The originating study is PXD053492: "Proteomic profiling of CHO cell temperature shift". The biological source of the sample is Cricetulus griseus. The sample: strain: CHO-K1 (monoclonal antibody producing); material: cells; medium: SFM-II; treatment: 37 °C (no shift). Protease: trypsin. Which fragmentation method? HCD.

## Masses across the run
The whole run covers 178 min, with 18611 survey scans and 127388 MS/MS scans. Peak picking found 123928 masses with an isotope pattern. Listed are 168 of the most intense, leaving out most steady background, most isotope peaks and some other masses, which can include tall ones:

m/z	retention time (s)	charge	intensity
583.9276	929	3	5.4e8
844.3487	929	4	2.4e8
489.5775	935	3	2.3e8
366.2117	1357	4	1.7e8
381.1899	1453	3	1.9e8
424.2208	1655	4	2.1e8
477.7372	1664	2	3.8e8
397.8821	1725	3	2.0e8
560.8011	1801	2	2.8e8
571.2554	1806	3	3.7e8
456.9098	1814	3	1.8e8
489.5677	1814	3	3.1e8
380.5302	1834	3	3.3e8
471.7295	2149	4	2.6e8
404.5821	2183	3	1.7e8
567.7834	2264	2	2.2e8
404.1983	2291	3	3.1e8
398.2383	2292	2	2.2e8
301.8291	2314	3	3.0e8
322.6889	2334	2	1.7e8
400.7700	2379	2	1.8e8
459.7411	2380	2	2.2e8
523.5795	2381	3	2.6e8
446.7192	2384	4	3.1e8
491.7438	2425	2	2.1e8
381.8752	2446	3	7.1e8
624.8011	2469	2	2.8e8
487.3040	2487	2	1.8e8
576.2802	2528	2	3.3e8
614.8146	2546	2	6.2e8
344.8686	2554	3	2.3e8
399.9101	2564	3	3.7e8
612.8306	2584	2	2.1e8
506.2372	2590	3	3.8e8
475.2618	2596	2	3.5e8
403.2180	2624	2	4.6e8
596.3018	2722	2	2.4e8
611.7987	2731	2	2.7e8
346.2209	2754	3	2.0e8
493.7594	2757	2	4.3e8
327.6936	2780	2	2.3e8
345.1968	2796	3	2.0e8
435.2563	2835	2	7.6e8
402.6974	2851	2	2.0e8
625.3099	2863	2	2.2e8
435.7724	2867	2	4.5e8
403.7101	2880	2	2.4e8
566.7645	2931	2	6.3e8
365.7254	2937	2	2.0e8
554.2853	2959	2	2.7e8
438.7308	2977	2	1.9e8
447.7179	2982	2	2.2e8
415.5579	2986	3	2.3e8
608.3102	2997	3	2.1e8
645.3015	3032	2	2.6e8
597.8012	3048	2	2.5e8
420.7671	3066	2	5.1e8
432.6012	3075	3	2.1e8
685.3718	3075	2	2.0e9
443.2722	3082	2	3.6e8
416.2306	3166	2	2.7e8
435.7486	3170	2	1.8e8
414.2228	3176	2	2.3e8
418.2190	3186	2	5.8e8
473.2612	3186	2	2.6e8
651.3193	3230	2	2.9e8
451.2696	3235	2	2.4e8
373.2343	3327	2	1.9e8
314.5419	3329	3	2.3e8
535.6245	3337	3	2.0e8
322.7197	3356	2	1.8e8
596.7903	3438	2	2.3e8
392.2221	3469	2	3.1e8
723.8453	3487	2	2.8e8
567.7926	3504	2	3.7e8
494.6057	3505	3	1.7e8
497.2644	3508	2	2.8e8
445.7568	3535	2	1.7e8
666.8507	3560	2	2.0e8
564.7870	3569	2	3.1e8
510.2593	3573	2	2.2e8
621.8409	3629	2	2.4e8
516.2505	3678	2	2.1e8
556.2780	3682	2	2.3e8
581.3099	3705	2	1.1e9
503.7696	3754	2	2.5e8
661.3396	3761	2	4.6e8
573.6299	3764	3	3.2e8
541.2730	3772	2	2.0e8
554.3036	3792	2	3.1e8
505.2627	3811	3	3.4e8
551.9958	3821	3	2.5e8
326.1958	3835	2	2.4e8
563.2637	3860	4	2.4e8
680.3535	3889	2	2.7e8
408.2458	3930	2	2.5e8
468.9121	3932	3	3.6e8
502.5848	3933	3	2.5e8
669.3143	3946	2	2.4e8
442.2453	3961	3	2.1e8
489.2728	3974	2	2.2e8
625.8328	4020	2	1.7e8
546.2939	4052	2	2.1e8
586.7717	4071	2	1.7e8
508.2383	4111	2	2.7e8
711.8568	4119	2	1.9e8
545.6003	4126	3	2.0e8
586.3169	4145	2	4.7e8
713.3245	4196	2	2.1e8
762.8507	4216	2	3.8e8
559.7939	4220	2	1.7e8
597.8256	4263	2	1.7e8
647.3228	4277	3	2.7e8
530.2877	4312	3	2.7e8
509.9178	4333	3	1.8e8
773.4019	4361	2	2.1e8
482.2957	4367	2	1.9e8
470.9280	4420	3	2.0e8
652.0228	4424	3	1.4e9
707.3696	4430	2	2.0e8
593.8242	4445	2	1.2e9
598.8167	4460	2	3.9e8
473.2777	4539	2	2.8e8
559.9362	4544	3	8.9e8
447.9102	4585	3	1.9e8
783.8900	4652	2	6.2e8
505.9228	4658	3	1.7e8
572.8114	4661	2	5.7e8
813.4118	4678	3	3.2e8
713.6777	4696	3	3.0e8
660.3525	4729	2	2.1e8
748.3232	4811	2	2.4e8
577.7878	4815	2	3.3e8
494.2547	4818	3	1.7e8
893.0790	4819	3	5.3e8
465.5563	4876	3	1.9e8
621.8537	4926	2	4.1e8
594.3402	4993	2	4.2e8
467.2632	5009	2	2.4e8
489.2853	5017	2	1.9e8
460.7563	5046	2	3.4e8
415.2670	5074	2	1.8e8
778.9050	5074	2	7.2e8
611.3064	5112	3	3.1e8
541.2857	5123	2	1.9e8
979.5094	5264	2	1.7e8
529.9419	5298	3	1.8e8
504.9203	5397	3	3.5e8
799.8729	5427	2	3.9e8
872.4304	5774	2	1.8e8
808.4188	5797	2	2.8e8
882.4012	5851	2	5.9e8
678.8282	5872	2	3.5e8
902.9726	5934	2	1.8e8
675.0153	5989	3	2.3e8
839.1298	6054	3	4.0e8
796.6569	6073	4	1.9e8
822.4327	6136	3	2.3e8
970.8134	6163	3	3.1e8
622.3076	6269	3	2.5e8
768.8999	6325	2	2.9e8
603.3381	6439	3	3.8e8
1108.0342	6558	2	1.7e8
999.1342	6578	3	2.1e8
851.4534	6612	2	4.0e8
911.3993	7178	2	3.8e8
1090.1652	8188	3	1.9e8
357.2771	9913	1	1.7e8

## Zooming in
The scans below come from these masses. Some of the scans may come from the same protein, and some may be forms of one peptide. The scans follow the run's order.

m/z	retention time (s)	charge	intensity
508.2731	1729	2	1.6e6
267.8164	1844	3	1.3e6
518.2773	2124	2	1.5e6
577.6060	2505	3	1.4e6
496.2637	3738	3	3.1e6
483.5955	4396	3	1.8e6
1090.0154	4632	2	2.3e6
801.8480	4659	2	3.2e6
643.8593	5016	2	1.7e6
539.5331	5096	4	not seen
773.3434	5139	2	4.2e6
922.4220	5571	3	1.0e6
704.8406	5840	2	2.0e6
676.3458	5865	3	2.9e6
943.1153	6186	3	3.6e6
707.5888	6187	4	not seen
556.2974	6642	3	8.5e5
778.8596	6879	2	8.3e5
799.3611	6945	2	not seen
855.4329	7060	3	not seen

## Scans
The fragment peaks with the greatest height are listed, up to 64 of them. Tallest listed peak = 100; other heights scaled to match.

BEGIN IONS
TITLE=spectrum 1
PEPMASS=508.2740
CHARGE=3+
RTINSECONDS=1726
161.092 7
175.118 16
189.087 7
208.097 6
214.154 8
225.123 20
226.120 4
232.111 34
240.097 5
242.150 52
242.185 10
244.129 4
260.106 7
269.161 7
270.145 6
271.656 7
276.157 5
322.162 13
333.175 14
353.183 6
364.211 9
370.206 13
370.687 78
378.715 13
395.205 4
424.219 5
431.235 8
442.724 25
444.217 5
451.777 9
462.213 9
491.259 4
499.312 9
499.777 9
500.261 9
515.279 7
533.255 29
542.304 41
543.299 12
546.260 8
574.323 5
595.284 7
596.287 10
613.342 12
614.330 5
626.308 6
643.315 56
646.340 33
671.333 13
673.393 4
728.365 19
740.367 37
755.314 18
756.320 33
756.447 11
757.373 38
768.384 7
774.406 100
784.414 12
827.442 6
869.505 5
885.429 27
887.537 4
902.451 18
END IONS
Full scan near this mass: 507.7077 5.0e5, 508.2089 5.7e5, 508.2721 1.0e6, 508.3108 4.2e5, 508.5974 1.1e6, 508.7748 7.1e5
Fragment ions: y6 2+ = 370.687, y5 = 643.315, b2 = 242.150, y6 = 740.367, b2-NH3 = 225.123, y1 = 175.118, y5 2+ = 322.162, a2 = 214.154, y3 = 431.235, y4 = 546.260
Top hit: IQDKQGIPPDQQR
Estimated confidence: high, 90%
Source protein: Polyubiquitin (P62976)
Probable co-eluting peptide: IQQIAEGEK (2+, m/z 508.28): y2 = 276.157, y3 = 333.175, b3 = 370.206, y5 = 533.255, y6 = 646.340, y8 = 902.451

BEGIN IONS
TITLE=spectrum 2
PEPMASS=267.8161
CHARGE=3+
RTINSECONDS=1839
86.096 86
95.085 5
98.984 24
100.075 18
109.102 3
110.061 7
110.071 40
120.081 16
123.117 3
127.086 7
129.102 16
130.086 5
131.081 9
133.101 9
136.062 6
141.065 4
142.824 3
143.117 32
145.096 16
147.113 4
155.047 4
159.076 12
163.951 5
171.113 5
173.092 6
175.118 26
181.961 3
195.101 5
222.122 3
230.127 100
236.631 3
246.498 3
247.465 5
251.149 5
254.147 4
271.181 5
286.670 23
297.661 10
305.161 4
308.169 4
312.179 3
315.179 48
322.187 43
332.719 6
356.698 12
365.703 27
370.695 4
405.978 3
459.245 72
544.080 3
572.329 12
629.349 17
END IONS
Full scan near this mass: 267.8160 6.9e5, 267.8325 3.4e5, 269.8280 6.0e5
Fragment ions: y3 2+ = 230.127, imm. L/I = 86.096, y3 = 459.245, y5 2+ = 315.179, y2 = 322.187, imm. H = 110.071, internal GL-CO = 143.117, y6 2+ = 365.703, y1 = 175.118, y4 2+ = 286.670, y5 = 629.349, imm. F = 120.081, a2 = 145.096, internal TG = 159.076, y4 = 572.329, y6-H2O 2+ = 356.698, internal TG-CO = 131.081, b2 = 173.092, internal GL = 171.113, internal LH = 251.149, internal TG-H2O = 141.065, internal GLH = 308.169, y2-NH3 = 305.161
Top hit: ATGLHFR
Estimated confidence: very high, 99%
Source protein: Ras GTPase-activating-like protein IQGAP1 (Iqgap1, A0A8C2MPD4)

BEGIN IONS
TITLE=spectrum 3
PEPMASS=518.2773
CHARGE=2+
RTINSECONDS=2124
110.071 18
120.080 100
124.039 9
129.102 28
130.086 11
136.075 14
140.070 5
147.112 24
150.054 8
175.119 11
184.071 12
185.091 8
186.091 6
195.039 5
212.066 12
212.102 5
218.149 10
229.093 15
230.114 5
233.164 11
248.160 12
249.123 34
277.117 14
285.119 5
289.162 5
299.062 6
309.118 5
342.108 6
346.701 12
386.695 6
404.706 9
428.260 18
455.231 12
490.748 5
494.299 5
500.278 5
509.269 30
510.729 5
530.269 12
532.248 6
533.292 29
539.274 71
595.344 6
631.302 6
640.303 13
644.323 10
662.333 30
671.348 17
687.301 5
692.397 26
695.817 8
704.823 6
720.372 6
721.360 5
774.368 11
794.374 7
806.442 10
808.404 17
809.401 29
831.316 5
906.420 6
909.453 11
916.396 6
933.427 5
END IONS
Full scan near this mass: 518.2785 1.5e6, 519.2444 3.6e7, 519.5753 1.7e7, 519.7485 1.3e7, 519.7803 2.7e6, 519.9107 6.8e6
Fragment ions: prec-H2O 2+ = 509.269, y1-H2O = 129.102, y6 = 692.397, y1 = 147.112, imm. Y = 136.075, y6 2+ = 346.701, y1-NH3 = 130.086, y7 = 806.442, y2 = 218.149, y5 = 595.344, b6-H2O = 687.301, b2 = 230.114, y4 = 494.299, b2-H2O = 212.102
Top hit: QTNPTYLAK
Estimated confidence: very high, 99%
Source protein: Ras GTPase-activating-like protein IQGAP1 (Iqgap1, A0A8C2MPD4)

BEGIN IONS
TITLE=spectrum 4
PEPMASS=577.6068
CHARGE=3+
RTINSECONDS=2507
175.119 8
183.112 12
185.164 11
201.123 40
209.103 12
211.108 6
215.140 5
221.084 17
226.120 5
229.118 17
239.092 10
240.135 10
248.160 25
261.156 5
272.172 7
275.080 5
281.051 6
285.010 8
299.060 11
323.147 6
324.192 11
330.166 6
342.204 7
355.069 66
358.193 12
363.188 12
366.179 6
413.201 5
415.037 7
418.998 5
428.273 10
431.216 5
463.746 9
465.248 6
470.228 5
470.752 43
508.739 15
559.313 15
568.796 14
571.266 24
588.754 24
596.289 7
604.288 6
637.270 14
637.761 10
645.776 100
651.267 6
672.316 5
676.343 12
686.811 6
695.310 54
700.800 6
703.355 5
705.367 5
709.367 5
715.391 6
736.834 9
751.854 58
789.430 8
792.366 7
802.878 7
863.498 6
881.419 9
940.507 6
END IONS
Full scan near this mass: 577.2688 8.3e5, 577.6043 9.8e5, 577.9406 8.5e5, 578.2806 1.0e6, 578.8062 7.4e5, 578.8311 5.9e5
Fragment ions: y11 2+ = 645.776, y13 2+ = 751.854, y12 2+ = 695.310, a2 = 201.123, y10 2+ = 588.754, b2 = 229.118, y9 2+ = 508.739, y11-NH3 2+ = 637.270, y6 2+ = 358.193, b3-H2O = 324.192, y3 = 428.273, y1 = 175.119, y2 = 272.172, b3 = 342.204, y12-NH3 2+ = 686.811, b2-H2O = 211.108, y6 = 715.391, internal NC(+57.02) = 275.080
Top hit: EVLVNC(+57.02)GEDTADRPR
Estimated confidence: very high, 99%
Source protein: Cytochrome P450 (LOC100771066, A0A9J7FKJ9)

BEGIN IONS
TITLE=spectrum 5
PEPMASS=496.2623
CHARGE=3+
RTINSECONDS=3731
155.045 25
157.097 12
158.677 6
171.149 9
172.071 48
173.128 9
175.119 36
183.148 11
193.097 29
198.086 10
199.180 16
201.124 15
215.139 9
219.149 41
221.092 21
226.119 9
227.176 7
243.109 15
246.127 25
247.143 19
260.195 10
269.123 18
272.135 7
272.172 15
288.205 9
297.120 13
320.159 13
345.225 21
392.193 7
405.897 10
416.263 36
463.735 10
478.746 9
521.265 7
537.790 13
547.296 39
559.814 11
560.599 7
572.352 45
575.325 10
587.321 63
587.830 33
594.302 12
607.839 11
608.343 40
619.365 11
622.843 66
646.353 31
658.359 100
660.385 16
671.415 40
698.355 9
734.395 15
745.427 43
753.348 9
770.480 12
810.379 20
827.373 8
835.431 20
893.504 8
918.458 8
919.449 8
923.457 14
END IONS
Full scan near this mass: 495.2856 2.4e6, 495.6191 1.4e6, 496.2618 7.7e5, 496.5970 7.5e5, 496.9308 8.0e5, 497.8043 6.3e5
Fragment ions: y12 2+ = 658.359, y11 2+ = 622.843, y10 2+ = 587.321, b2 = 172.071, y5 = 547.296, y4 = 416.263, y1 = 175.119, b2-NH3 = 155.045, y3 = 345.225, b8-NH3 = 810.379, y6 = 660.385, b3 = 243.109, b9-NH3 = 923.457, y9 2+ = 537.790, b4-NH3 = 297.120, b7 = 698.355, y8 = 918.458
Top hit: GNAAVREELMAAVR
Estimated confidence: very high, 99%
Source protein: 26S proteasome non-ATPase regulatory subunit 6 (Psmd6, G3HIS0)

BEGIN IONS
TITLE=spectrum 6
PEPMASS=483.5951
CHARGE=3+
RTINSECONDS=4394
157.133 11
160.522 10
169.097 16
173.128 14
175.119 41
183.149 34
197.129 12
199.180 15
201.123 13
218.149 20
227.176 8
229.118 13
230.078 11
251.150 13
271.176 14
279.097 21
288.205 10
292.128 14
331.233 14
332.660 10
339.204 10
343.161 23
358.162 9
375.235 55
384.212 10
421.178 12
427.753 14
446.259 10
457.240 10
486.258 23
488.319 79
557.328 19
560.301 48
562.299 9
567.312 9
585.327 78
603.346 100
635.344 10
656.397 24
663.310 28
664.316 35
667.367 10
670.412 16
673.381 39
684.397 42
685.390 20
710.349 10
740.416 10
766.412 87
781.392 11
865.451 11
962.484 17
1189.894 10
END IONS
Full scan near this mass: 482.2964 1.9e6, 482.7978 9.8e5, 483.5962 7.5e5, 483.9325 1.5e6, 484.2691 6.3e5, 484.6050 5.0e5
Fragment ions: y5 = 560.301, y6 = 673.381, b5 = 663.310, y2 = 218.149, y3 = 331.233, y2-NH3 = 201.123, y4 = 446.259
Top hit: NKYQELINDIAK
Estimated confidence: high, 90%
Source protein: Ras GTPase-activating-like protein IQGAP1 (Iqgap1, A0A8C2MPD4)
Probable co-eluting peptide: KVEEVVYDLSIR (3+, m/z 483.93): y1 = 175.119, y3 = 375.235, b4 = 486.258, y4 = 488.319, y5 = 603.346, b8 = 962.484

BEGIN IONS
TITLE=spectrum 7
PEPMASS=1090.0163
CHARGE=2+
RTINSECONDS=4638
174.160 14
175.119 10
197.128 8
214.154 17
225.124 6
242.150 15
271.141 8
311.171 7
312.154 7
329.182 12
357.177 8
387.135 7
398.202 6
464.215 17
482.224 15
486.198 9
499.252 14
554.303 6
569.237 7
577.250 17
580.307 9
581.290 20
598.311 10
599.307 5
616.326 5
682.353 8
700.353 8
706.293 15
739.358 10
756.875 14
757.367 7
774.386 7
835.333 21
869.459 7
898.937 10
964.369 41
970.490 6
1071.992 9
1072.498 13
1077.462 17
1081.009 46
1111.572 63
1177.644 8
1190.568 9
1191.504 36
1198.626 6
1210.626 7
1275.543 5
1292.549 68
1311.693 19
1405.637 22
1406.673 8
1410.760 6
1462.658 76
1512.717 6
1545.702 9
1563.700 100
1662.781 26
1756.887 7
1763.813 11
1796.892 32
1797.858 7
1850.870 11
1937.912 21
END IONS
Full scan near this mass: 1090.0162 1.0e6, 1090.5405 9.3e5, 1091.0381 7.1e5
Fragment ions: y13 = 1563.700, y12 = 1462.658, y10 = 1292.549, prec-H2O 2+ = 1081.009, y7 = 964.369, y9 = 1191.504, y14 = 1662.781, y11 = 1405.637, y17 = 1937.912, y6 = 835.333, a2 = 214.154, y4 = 577.250, y8 = 1077.462, y5 = 706.293, b2 = 242.150, b5-H2O = 499.252, b3 = 329.182, y16 = 1850.870, y15 = 1763.813, b6-H2O = 598.311, y1 = 175.119, y13-H2O = 1545.702, b7-NH3 = 700.353, internal NIE = 357.177, b3-NH3 = 312.154, b3-H2O = 311.171, b9-H2O = 869.459, b8 = 774.386, b8-NH3 = 757.367, b4-H2O = 398.202, b12-NH3 = 1198.626, b2-NH3 = 225.124, y10-NH3 = 1275.543, b6-NH3 = 599.307, b6 = 616.326
Top hit: QLSSTVTGLTNIEEENC(+57.02)QR
Estimated confidence: very high, 99%
Source protein: Ras GTPase-activating-like protein IQGAP1 (Iqgap1, A0A8C2MPD4)

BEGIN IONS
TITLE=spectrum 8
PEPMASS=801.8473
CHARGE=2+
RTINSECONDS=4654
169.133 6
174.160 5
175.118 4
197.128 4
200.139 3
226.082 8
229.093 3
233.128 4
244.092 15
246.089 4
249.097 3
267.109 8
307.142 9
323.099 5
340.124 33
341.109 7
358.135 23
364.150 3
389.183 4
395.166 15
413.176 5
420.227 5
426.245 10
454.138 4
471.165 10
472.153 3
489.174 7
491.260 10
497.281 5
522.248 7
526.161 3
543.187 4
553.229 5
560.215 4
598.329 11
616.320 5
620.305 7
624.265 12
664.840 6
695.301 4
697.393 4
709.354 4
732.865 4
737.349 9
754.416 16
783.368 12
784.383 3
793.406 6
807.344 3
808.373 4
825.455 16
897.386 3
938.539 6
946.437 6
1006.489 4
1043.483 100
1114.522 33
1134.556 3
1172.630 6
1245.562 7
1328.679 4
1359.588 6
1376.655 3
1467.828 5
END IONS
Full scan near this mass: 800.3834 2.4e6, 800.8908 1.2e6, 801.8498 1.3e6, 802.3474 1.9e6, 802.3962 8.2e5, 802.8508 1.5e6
Fragment ions: y8 = 1043.483, y9 = 1114.522, b3-H2O = 340.124, b3 = 358.135, b2 = 244.092, internal PYYEA = 624.265, y6 = 783.368, y4 = 491.260, b4-H2O = 471.165, internal PYYEAL = 737.349, y2 = 307.142, b2-H2O = 226.082, b3-NH3 = 341.109, y5 = 620.305, b4 = 489.174, y8 2+ = 522.248, y10 = 1245.562, y7 = 946.437, y3 = 420.227, internal PYYE = 553.229, b5-NH3 = 543.187, b5 = 560.215, internal NM = 246.089, internal NN = 229.093, b4-NH3 = 472.153, internal YEA = 364.150
Top hit: ENNMAPYYEALC(+57.02)K
Estimated confidence: very high, 99%
Source protein: 26S proteasome non-ATPase regulatory subunit 6 (Psmd6, G3HIS0)

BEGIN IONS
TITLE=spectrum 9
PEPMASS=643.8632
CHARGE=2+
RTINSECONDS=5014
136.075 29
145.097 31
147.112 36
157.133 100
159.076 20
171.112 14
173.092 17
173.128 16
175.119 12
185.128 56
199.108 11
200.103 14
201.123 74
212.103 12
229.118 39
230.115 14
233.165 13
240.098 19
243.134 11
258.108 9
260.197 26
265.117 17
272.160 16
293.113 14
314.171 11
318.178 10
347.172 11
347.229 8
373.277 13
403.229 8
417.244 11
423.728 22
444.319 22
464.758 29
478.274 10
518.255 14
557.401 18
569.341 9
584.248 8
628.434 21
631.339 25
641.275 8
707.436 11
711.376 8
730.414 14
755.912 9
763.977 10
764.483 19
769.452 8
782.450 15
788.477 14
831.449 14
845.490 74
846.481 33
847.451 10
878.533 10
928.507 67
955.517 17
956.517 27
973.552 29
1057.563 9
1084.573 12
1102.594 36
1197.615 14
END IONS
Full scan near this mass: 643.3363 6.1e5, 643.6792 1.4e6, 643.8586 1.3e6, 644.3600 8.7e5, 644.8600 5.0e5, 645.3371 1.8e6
Fragment ions: a2 = 157.133, y8 = 845.490, b2 = 185.128, y1 = 147.112, y10 = 1102.594, y9 = 973.552, y9-NH3 = 956.517, y2 = 260.197, y4 = 444.319, y6 = 628.434, y5 = 557.401, y7 = 788.477, y3 = 373.277, y10-H2O = 1084.573, b3 = 314.171, b6-H2O = 641.275
Top hit: ALEQGC(+57.02)ALALLK
Estimated confidence: high, 90%
Source protein: Ras GTPase-activating-like protein IQGAP1 (Iqgap1, A0A8C2MPD4)

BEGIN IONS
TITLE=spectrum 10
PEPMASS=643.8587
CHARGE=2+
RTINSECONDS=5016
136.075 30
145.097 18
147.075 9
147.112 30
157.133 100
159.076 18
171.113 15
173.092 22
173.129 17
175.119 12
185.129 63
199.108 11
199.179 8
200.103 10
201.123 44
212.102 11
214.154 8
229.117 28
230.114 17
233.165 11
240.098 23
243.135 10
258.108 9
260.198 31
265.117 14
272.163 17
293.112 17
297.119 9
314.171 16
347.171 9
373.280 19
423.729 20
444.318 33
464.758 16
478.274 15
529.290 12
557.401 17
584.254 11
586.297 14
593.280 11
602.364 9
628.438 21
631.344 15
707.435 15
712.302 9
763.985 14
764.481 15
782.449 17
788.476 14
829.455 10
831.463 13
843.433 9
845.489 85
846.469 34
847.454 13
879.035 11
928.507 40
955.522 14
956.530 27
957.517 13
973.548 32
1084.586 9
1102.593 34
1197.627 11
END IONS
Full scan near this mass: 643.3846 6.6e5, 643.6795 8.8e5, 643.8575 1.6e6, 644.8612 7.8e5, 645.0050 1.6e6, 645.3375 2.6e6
Same precursor as scan 9 and at about the same time. Recurring here: that scan's y3, y4, y5, y6, y7, y8, y9 and y10.
Fragment ions: a2 = 157.133, y8 = 845.489, b2 = 185.129, y10 = 1102.593, y4 = 444.318, y9 = 973.548, y2 = 260.198, y1 = 147.112, y9-NH3 = 956.530, internal EQ-H2O = 240.098, y6 = 628.438, y3 = 373.280, internal EQ-CO = 230.114, y5 = 557.401, b3 = 314.171, y7 = 788.476, internal LE = 243.135, internal EQ = 258.108, y10-H2O = 1084.586, b7-H2O = 712.302
Top hit: ALEQGC(+57.02)ALALLK
Estimated confidence: very high, 99%
Source protein: Ras GTPase-activating-like protein IQGAP1 (Iqgap1, A0A8C2MPD4)

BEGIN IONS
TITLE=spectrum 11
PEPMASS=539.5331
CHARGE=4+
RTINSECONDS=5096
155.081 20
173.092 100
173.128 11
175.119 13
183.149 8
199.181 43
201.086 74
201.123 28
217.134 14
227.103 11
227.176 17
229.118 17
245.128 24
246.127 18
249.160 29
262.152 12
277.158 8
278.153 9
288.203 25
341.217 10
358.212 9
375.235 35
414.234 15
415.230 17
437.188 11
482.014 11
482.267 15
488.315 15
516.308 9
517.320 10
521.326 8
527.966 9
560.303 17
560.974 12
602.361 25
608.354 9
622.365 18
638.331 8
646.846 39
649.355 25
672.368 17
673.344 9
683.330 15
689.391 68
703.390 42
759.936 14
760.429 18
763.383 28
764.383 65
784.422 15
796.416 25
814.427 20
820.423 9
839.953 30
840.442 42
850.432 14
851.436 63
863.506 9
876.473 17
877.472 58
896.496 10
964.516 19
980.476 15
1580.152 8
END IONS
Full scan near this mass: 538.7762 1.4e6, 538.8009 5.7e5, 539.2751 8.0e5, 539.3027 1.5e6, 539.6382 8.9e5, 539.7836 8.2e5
Fragment ions: a2 = 173.092, b2 = 201.086, y13 2+ = 703.390, y12 2+ = 646.846, y15 2+ = 839.953, y5 = 622.365, y15 3+ = 560.303, internal IGDK = 414.234, y14 2+ = 759.936, y3-NH3 2+ = 217.134, internal YLC(+57.02) = 437.188, y16 2+ = 896.496, y8 = 863.506, y4 = 521.326, y12-NH3 2+ = 638.331
Top hit: AEYLC(+57.02)LIGDKEGALTAFRK
Estimated confidence: very high, 99%
Source protein: 26S proteasome non-ATPase regulatory subunit 6 (Psmd6, G3HIS0)

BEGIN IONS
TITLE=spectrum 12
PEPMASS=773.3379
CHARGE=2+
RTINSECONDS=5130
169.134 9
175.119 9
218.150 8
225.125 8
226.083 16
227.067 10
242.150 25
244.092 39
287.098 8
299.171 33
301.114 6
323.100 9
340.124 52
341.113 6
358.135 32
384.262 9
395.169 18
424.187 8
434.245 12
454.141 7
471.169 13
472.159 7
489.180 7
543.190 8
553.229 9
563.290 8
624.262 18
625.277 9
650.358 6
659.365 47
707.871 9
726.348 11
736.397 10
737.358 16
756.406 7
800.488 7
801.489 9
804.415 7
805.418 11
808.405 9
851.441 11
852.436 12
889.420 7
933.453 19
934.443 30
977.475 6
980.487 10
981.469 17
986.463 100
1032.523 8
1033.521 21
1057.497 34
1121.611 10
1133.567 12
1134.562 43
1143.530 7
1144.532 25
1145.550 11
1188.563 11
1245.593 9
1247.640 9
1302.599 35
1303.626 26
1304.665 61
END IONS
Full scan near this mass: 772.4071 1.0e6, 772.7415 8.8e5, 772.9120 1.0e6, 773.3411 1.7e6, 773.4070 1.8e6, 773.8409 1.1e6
Compared with scan 8, this peptide measures about 57.02 Da lighter. Shared peaks include that scan's b2, b3 and b4. Shifted by that mass: that scan's y4 to 434.245, y5 to 563.290, y6 to 726.348, y7 to 889.420, y8 to 986.463.
Fragment ions: y8 = 986.463, b3-H2O = 340.124, b2 = 244.092, y11 = 1302.599, y9 = 1057.497, b3 = 358.135, internal PYYEAL = 737.358, b2-H2O = 226.083, b4-H2O = 471.169, y4 = 434.245, y6 = 726.348, y10 = 1188.563, b2-NH3 = 227.067, internal PYYE = 553.229, y5 = 563.290, internal PYY = 424.187, b5-NH3 = 543.190, b4 = 489.180, b4-NH3 = 472.159, y7 = 889.420, b3-NH3 = 341.113
Top hit: ENNMAPYYEALCK
Estimated confidence: very high, 99%
Source protein: 26S proteasome non-ATPase regulatory subunit 6 (Psmd6, G3HIS0)

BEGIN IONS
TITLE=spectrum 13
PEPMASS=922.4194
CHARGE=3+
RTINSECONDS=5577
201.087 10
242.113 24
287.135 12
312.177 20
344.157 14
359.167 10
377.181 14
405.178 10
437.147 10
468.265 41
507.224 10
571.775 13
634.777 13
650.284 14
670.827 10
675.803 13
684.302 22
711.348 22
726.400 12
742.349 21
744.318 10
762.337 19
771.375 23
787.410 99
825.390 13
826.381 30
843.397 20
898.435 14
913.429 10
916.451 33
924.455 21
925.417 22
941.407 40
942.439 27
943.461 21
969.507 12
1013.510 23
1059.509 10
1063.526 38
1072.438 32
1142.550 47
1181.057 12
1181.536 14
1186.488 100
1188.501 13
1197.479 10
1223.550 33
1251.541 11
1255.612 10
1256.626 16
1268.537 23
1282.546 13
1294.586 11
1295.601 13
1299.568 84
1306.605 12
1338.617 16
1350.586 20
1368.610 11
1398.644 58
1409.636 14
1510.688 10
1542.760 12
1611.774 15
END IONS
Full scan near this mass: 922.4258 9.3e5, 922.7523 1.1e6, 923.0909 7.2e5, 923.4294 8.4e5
Fragment ions: y10 = 1186.488, y11 = 1299.568, y12 = 1398.644, y4 = 468.265, y8 = 941.407, y9 = 1072.438, y7 = 826.381, b3 = 242.113, b11 = 1268.537, y6 = 711.348, b12-NH3 = 1350.586, y2 = 312.177, b7 = 762.337, y14 = 1611.774, y11 2+ = 650.284, a4 = 377.181, internal TQN = 344.157, y11-NH3 = 1282.546, y20 2+ = 1181.057, b7-H2O = 744.318, b4 = 405.178
Top hit: GPSYEDLYTQNVVINMDDQDGVHR
Estimated confidence: very high, 99%
Source protein: General transcription factor IIE subunit 1 (H671_4g12841, A0A061I3D1)
Probable co-eluting peptide: AYHEQLTVAEITNAC(+57.02)FEPANQMVK (3+, m/z 922.10): b6 = 742.349, y7 = 787.410, b7 = 843.397, y8 = 916.451, b9 = 1013.510, y9 = 1063.526, b10 = 1142.550, y10 = 1223.550, y11 = 1294.586

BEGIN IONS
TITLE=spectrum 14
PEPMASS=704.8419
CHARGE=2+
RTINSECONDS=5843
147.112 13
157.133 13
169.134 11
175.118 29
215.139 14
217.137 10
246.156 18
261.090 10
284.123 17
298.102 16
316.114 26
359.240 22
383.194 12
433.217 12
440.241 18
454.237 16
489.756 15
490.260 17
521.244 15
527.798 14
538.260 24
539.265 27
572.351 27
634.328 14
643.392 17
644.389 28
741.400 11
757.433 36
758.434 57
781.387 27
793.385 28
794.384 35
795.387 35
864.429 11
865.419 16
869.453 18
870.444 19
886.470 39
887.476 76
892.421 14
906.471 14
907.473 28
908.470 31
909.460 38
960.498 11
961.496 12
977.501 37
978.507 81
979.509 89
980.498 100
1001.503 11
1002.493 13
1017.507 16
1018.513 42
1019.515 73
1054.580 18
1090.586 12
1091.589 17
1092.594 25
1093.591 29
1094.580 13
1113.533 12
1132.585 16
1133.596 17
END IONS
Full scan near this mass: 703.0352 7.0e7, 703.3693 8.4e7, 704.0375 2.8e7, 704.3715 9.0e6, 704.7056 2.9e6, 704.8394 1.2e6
Fragment ions: y8 = 980.498, y7 = 909.460, y9 = 1093.591, y6 = 781.387, b3 = 316.114, b8-H2O = 870.444, b3-H2O = 298.102, y4 = 521.244, y5 = 634.328, y7-NH3 = 892.421, y1 = 147.112
Top hit: EGEIAQFLC(+57.02)DVK
Estimated confidence: very high, 99%
Source protein: AH receptor-interacting protein (Aip, G3I3Z1)

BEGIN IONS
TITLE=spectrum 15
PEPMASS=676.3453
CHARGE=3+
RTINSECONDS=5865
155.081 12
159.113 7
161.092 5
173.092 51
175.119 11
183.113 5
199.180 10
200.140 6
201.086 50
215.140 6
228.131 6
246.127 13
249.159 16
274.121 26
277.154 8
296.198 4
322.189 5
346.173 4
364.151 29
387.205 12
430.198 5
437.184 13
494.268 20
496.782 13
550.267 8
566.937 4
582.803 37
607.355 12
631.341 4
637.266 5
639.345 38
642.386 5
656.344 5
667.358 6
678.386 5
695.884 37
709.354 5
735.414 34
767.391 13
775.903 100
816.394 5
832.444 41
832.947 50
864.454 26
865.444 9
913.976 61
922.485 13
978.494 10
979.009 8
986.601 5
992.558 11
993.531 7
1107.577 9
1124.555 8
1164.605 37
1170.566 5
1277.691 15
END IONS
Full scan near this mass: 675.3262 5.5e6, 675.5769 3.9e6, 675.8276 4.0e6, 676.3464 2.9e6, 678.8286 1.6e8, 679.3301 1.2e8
Against scan 11, the neutral mass is about 128.09 Da lighter. The peaks in common include scan 11's b2. Moved by the same mass, divided by the ion's charge: that scan's y5 to 494.268 (y4 here), y8 to 735.414 (y7 here), y12 2+ to 582.803 (y11 2+ here), y13 2+ to 639.345 (y12 2+ here), y14 2+ to 695.884 (y13 2+ here).
Fragment ions: y14 2+ = 775.903, y16 2+ = 913.976, a2 = 173.092, y15 2+ isotope = 832.947, b2 = 201.086, y15 2+ = 832.444, y12 2+ = 639.345, y11 2+ = 582.803, y11 = 1164.605, y13 2+ = 695.884, y7 = 735.414, b3 = 364.151, y8 = 864.454, internal LC(+57.02) = 274.121, y4 = 494.268, internal YL-CO = 249.159, y12 = 1277.691, y9 2+ = 496.782, b14 2+ = 767.391, internal LC(+57.02)-CO = 246.127, internal YLC(+57.02) = 437.184, internal LC(+57.02)L = 387.205, y5 = 607.355, y1 = 175.119, y9 = 992.558, y17 2+ = 978.494, y10 = 1107.577, internal YL = 277.154, internal YLC(+57.02)L = 550.267, internal LT = 215.140, y2 = 322.189, b5 = 637.266, y6 = 678.386
Top hit: AEYLC(+57.02)LIGDKEGALTAFR
Estimated confidence: very high, 99%
Source protein: 26S proteasome non-ATPase regulatory subunit 6 (Psmd6, G3HIS0)

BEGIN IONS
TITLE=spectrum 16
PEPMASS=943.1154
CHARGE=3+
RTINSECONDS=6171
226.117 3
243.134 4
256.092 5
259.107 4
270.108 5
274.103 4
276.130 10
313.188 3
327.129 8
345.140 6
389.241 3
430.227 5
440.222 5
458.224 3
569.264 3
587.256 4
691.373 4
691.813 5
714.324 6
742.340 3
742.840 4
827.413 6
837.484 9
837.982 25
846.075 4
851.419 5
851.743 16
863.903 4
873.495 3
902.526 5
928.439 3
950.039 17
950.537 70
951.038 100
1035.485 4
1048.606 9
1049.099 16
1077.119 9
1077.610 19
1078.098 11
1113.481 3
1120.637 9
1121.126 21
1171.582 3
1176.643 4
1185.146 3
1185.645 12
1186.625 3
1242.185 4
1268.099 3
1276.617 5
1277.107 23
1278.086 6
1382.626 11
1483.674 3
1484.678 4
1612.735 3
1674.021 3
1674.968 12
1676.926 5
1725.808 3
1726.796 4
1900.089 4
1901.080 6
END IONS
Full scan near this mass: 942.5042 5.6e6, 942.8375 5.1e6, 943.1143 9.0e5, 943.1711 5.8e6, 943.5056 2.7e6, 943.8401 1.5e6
Fragment ions: y12 = 1382.626, b2 = 276.130, y23 2+ = 1276.617, y12 2+ = 691.813, b2-NH3 = 259.107, y13 2+ isotope = 742.840, y13 isotope = 1484.678, y13 = 1483.674, y9 = 1113.481, y13 2+ = 742.340, y14 = 1612.735, y15 = 1725.808, y23-NH3 2+ = 1268.099
Top hit: FQPGDTLTEILETPATSEQEAEHQR
Estimated confidence: high, 90%
Source protein: Ras GTPase-activating-like protein IQGAP1 (Iqgap1, A0A8C2MPD4)
Probable co-eluting peptide: GESALESGPVPGAPGGGPVHAVTVVTLLEK (3+, m/z 942.50): b3 = 274.103, b4 = 345.140, y3 = 389.241, b5 = 458.224

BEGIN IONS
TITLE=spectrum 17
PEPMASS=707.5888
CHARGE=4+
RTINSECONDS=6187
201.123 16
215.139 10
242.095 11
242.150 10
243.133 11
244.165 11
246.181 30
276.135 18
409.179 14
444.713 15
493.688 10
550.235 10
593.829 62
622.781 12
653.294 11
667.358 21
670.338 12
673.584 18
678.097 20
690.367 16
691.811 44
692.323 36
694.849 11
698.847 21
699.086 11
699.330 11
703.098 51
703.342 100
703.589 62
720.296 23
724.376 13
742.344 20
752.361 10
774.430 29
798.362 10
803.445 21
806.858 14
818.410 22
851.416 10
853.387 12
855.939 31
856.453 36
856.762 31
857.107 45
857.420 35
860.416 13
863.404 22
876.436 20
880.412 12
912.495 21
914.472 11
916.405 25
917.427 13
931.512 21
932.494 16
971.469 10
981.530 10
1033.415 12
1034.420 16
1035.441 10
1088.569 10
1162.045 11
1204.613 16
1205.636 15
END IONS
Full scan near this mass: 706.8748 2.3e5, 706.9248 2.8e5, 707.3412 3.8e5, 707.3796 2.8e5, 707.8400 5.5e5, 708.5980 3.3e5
Same neutral mass as scan 16, in a different charge state and at about the same time. Shared peaks include that scan's b2, y12 2+ and y13 2+.
Fragment ions: prec-NH3 4+ = 703.342, prec-NH3 4+ isotope = 703.589, prec-H2O 4+ = 703.098, y12 2+ = 691.811, y15 2+ = 863.404, y13 2+ = 742.344, b2 = 276.135, y14 2+ = 806.858, b8 = 860.416, y14-NH3 2+ = 798.362, y23 3+ = 851.416
Top hit: FQPGDTLTEILETPATSEQEAEHQR
Estimated confidence: high, 90%
Source protein: Ras GTPase-activating-like protein IQGAP1 (Iqgap1, A0A8C2MPD4)

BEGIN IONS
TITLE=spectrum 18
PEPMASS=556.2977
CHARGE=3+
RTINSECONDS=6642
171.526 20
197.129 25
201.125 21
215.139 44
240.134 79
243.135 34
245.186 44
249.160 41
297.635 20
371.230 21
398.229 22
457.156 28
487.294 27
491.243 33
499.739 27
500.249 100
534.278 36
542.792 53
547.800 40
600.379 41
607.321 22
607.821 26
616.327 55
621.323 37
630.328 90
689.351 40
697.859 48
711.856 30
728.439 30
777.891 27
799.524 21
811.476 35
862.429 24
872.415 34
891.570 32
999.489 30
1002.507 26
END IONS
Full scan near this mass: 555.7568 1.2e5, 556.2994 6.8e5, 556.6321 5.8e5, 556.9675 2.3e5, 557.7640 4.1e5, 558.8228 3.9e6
Fragment ions: b8 2+ = 500.249, b10 2+ = 630.328, b2-H2O = 240.134, y2 = 245.186, b10-H2O 2+ = 621.323, b8-H2O 2+ = 491.243, b11 2+ = 711.856, b8 = 999.489, b7 = 862.429, b3 = 371.230
Top hit: EKLEAYQHLFYLL
Estimated confidence: moderate, 80%
Alternatives: another sequence or form, very low, 20%
Source protein: Ras GTPase-activating-like protein IQGAP1 (Iqgap1, A0A8C2MPD4), if the peptide is right

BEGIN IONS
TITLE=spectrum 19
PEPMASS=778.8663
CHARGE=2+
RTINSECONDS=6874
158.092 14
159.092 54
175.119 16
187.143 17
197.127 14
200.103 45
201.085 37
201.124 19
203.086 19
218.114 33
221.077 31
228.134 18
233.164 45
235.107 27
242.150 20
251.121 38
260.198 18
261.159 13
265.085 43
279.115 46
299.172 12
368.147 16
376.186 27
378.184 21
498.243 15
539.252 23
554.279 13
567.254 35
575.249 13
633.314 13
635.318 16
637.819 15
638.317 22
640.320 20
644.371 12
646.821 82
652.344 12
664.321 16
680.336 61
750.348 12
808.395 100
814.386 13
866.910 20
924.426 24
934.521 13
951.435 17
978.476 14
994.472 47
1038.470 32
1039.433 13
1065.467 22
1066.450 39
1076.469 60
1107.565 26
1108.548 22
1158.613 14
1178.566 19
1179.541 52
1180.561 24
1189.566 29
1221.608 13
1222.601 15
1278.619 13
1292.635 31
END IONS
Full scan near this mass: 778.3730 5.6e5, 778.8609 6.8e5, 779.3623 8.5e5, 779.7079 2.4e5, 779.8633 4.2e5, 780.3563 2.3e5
Fragment ions: b7 = 808.395, b11 2+ = 646.821, b6 = 680.336, imm. W = 159.092, b8 = 994.472, y2 = 265.085, b5 = 567.254, b11 = 1292.635, b9 = 1107.565, b11-NH3 2+ = 638.317, b11-H2O 2+ = 637.819, b10 = 1221.608, b9 2+ = 554.279, internal LNA = 299.172, a6 = 652.344
Top hit: HTDNVIQWLNAMD
Estimated confidence: high, 90%
Source protein: Ras GTPase-activating-like protein IQGAP1 (Iqgap1, A0A8C2MPD4)

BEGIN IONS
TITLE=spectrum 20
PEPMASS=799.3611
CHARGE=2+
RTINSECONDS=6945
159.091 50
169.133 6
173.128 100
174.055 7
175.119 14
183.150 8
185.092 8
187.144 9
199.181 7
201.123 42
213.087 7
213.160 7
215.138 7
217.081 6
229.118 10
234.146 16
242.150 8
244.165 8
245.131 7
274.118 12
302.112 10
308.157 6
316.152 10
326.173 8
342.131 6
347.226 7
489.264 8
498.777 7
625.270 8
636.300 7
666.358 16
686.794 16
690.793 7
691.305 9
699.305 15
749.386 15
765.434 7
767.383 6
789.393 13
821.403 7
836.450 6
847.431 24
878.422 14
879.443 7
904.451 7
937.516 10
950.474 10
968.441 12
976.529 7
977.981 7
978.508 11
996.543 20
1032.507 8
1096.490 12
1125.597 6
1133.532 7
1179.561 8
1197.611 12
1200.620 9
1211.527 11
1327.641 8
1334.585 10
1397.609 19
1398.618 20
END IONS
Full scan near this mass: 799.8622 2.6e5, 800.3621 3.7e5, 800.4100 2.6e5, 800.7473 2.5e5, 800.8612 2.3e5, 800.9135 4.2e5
Fragment ions: a2 = 173.128, imm. W = 159.091, b2 = 201.123, y11 isotope = 1398.618, y11 = 1397.609, y2 = 234.146, y11 2+ = 699.305, y9 = 1096.490, y8 = 968.441, b3 = 316.152, y9-CH4SO = 1032.507, y3 = 347.226, y7 = 821.403, y11-NH3 2+ = 690.793
Top hit: SLDWQM(+15.99)DMDLLSK
Estimated confidence: high, 95%
Source protein: 26S proteasome non-ATPase regulatory subunit 6 (Psmd6, G3HIS0)

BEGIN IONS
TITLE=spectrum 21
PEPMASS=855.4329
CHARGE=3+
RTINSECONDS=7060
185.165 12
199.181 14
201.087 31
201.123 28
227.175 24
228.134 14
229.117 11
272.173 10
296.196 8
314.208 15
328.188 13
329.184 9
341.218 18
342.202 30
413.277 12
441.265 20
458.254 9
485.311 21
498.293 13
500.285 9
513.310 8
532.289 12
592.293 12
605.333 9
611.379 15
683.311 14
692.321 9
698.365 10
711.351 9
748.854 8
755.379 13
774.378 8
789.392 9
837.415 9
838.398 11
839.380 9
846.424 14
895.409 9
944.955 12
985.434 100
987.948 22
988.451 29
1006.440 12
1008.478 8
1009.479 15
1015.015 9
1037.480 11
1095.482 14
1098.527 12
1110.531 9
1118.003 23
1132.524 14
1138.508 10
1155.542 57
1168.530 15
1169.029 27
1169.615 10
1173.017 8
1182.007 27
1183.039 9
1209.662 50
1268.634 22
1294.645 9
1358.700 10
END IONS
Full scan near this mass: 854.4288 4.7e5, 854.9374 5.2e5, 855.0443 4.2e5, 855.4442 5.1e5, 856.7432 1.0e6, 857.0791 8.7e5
Fragment ions: no assignments
Top hit: no reliable match
Some peaks fit a peptide that may have been co-isolated: ILDVIGLPGEEDWPR (2+, m/z 854.94): b2 = 227.175, y2 = 272.173, b3 = 342.202, y3 = 458.254, b6 = 611.379, y8 = 985.434, y9 = 1098.527, y10 = 1155.542, y11 = 1268.634

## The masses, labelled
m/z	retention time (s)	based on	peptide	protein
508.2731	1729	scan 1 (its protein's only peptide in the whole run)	IQDKQGIPPDQQR	Polyubiquitin (P62976) (rests on one peptide)
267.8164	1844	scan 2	ATGLHFR	Iqgap1
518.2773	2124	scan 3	QTNPTYLAK	Iqgap1
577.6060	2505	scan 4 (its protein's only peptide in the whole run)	EVLVNC(+57.02)GEDTADRPR	Cytochrome P450 (A0A9J7FKJ9) (rests on one peptide)
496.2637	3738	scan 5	GNAAVREELMAAVR	Psmd6
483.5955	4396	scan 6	NKYQELINDIAK	Iqgap1
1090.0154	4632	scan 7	QLSSTVTGLTNIEEENC(+57.02)QR	Iqgap1
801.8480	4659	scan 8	ENNMAPYYEALC(+57.02)K	Psmd6
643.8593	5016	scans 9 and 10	ALEQGC(+57.02)ALALLK	Iqgap1
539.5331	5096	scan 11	AEYLC(+57.02)LIGDKEGALTAFRK	Psmd6
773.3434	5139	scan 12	ENNMAPYYEALCK	Psmd6
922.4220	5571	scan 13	GPSYEDLYTQNVVINMDDQDGVHR	General transcription factor IIE subunit 1 (A0A061I3D1)
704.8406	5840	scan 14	EGEIAQFLC(+57.02)DVK	Aip
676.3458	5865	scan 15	AEYLC(+57.02)LIGDKEGALTAFR	Psmd6
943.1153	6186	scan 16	FQPGDTLTEILETPATSEQEAEHQR	Iqgap1
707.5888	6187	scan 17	FQPGDTLTEILETPATSEQEAEHQR	Iqgap1
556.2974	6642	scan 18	EKLEAYQHLFYLL (uncertain)	Iqgap1, if the peptide is right
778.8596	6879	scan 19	HTDNVIQWLNAMD	Iqgap1
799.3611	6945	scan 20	SLDWQM(+15.99)DMDLLSK	Psmd6
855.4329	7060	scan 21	no label	-

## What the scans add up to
- Scans 2, 3, 6, 7, 9, 10, 16, 17 and 19: 7 peptides of Ras GTPase-activating-like protein IQGAP1 (Iqgap1, A0A8C2MPD4). These scans cover residues 105-124, 315-326, 478-496, 980-988, 1398-1422 and 1476-1487 of its 1657 residues. Scan 18 may belong here too.
- Scans 5, 8, 11, 12, 15 and 20: 5 peptides of 26S proteasome non-ATPase regulatory subunit 6 (Psmd6, G3HIS0). These scans cover residues 33-72 and 108-126 of its 389 residues.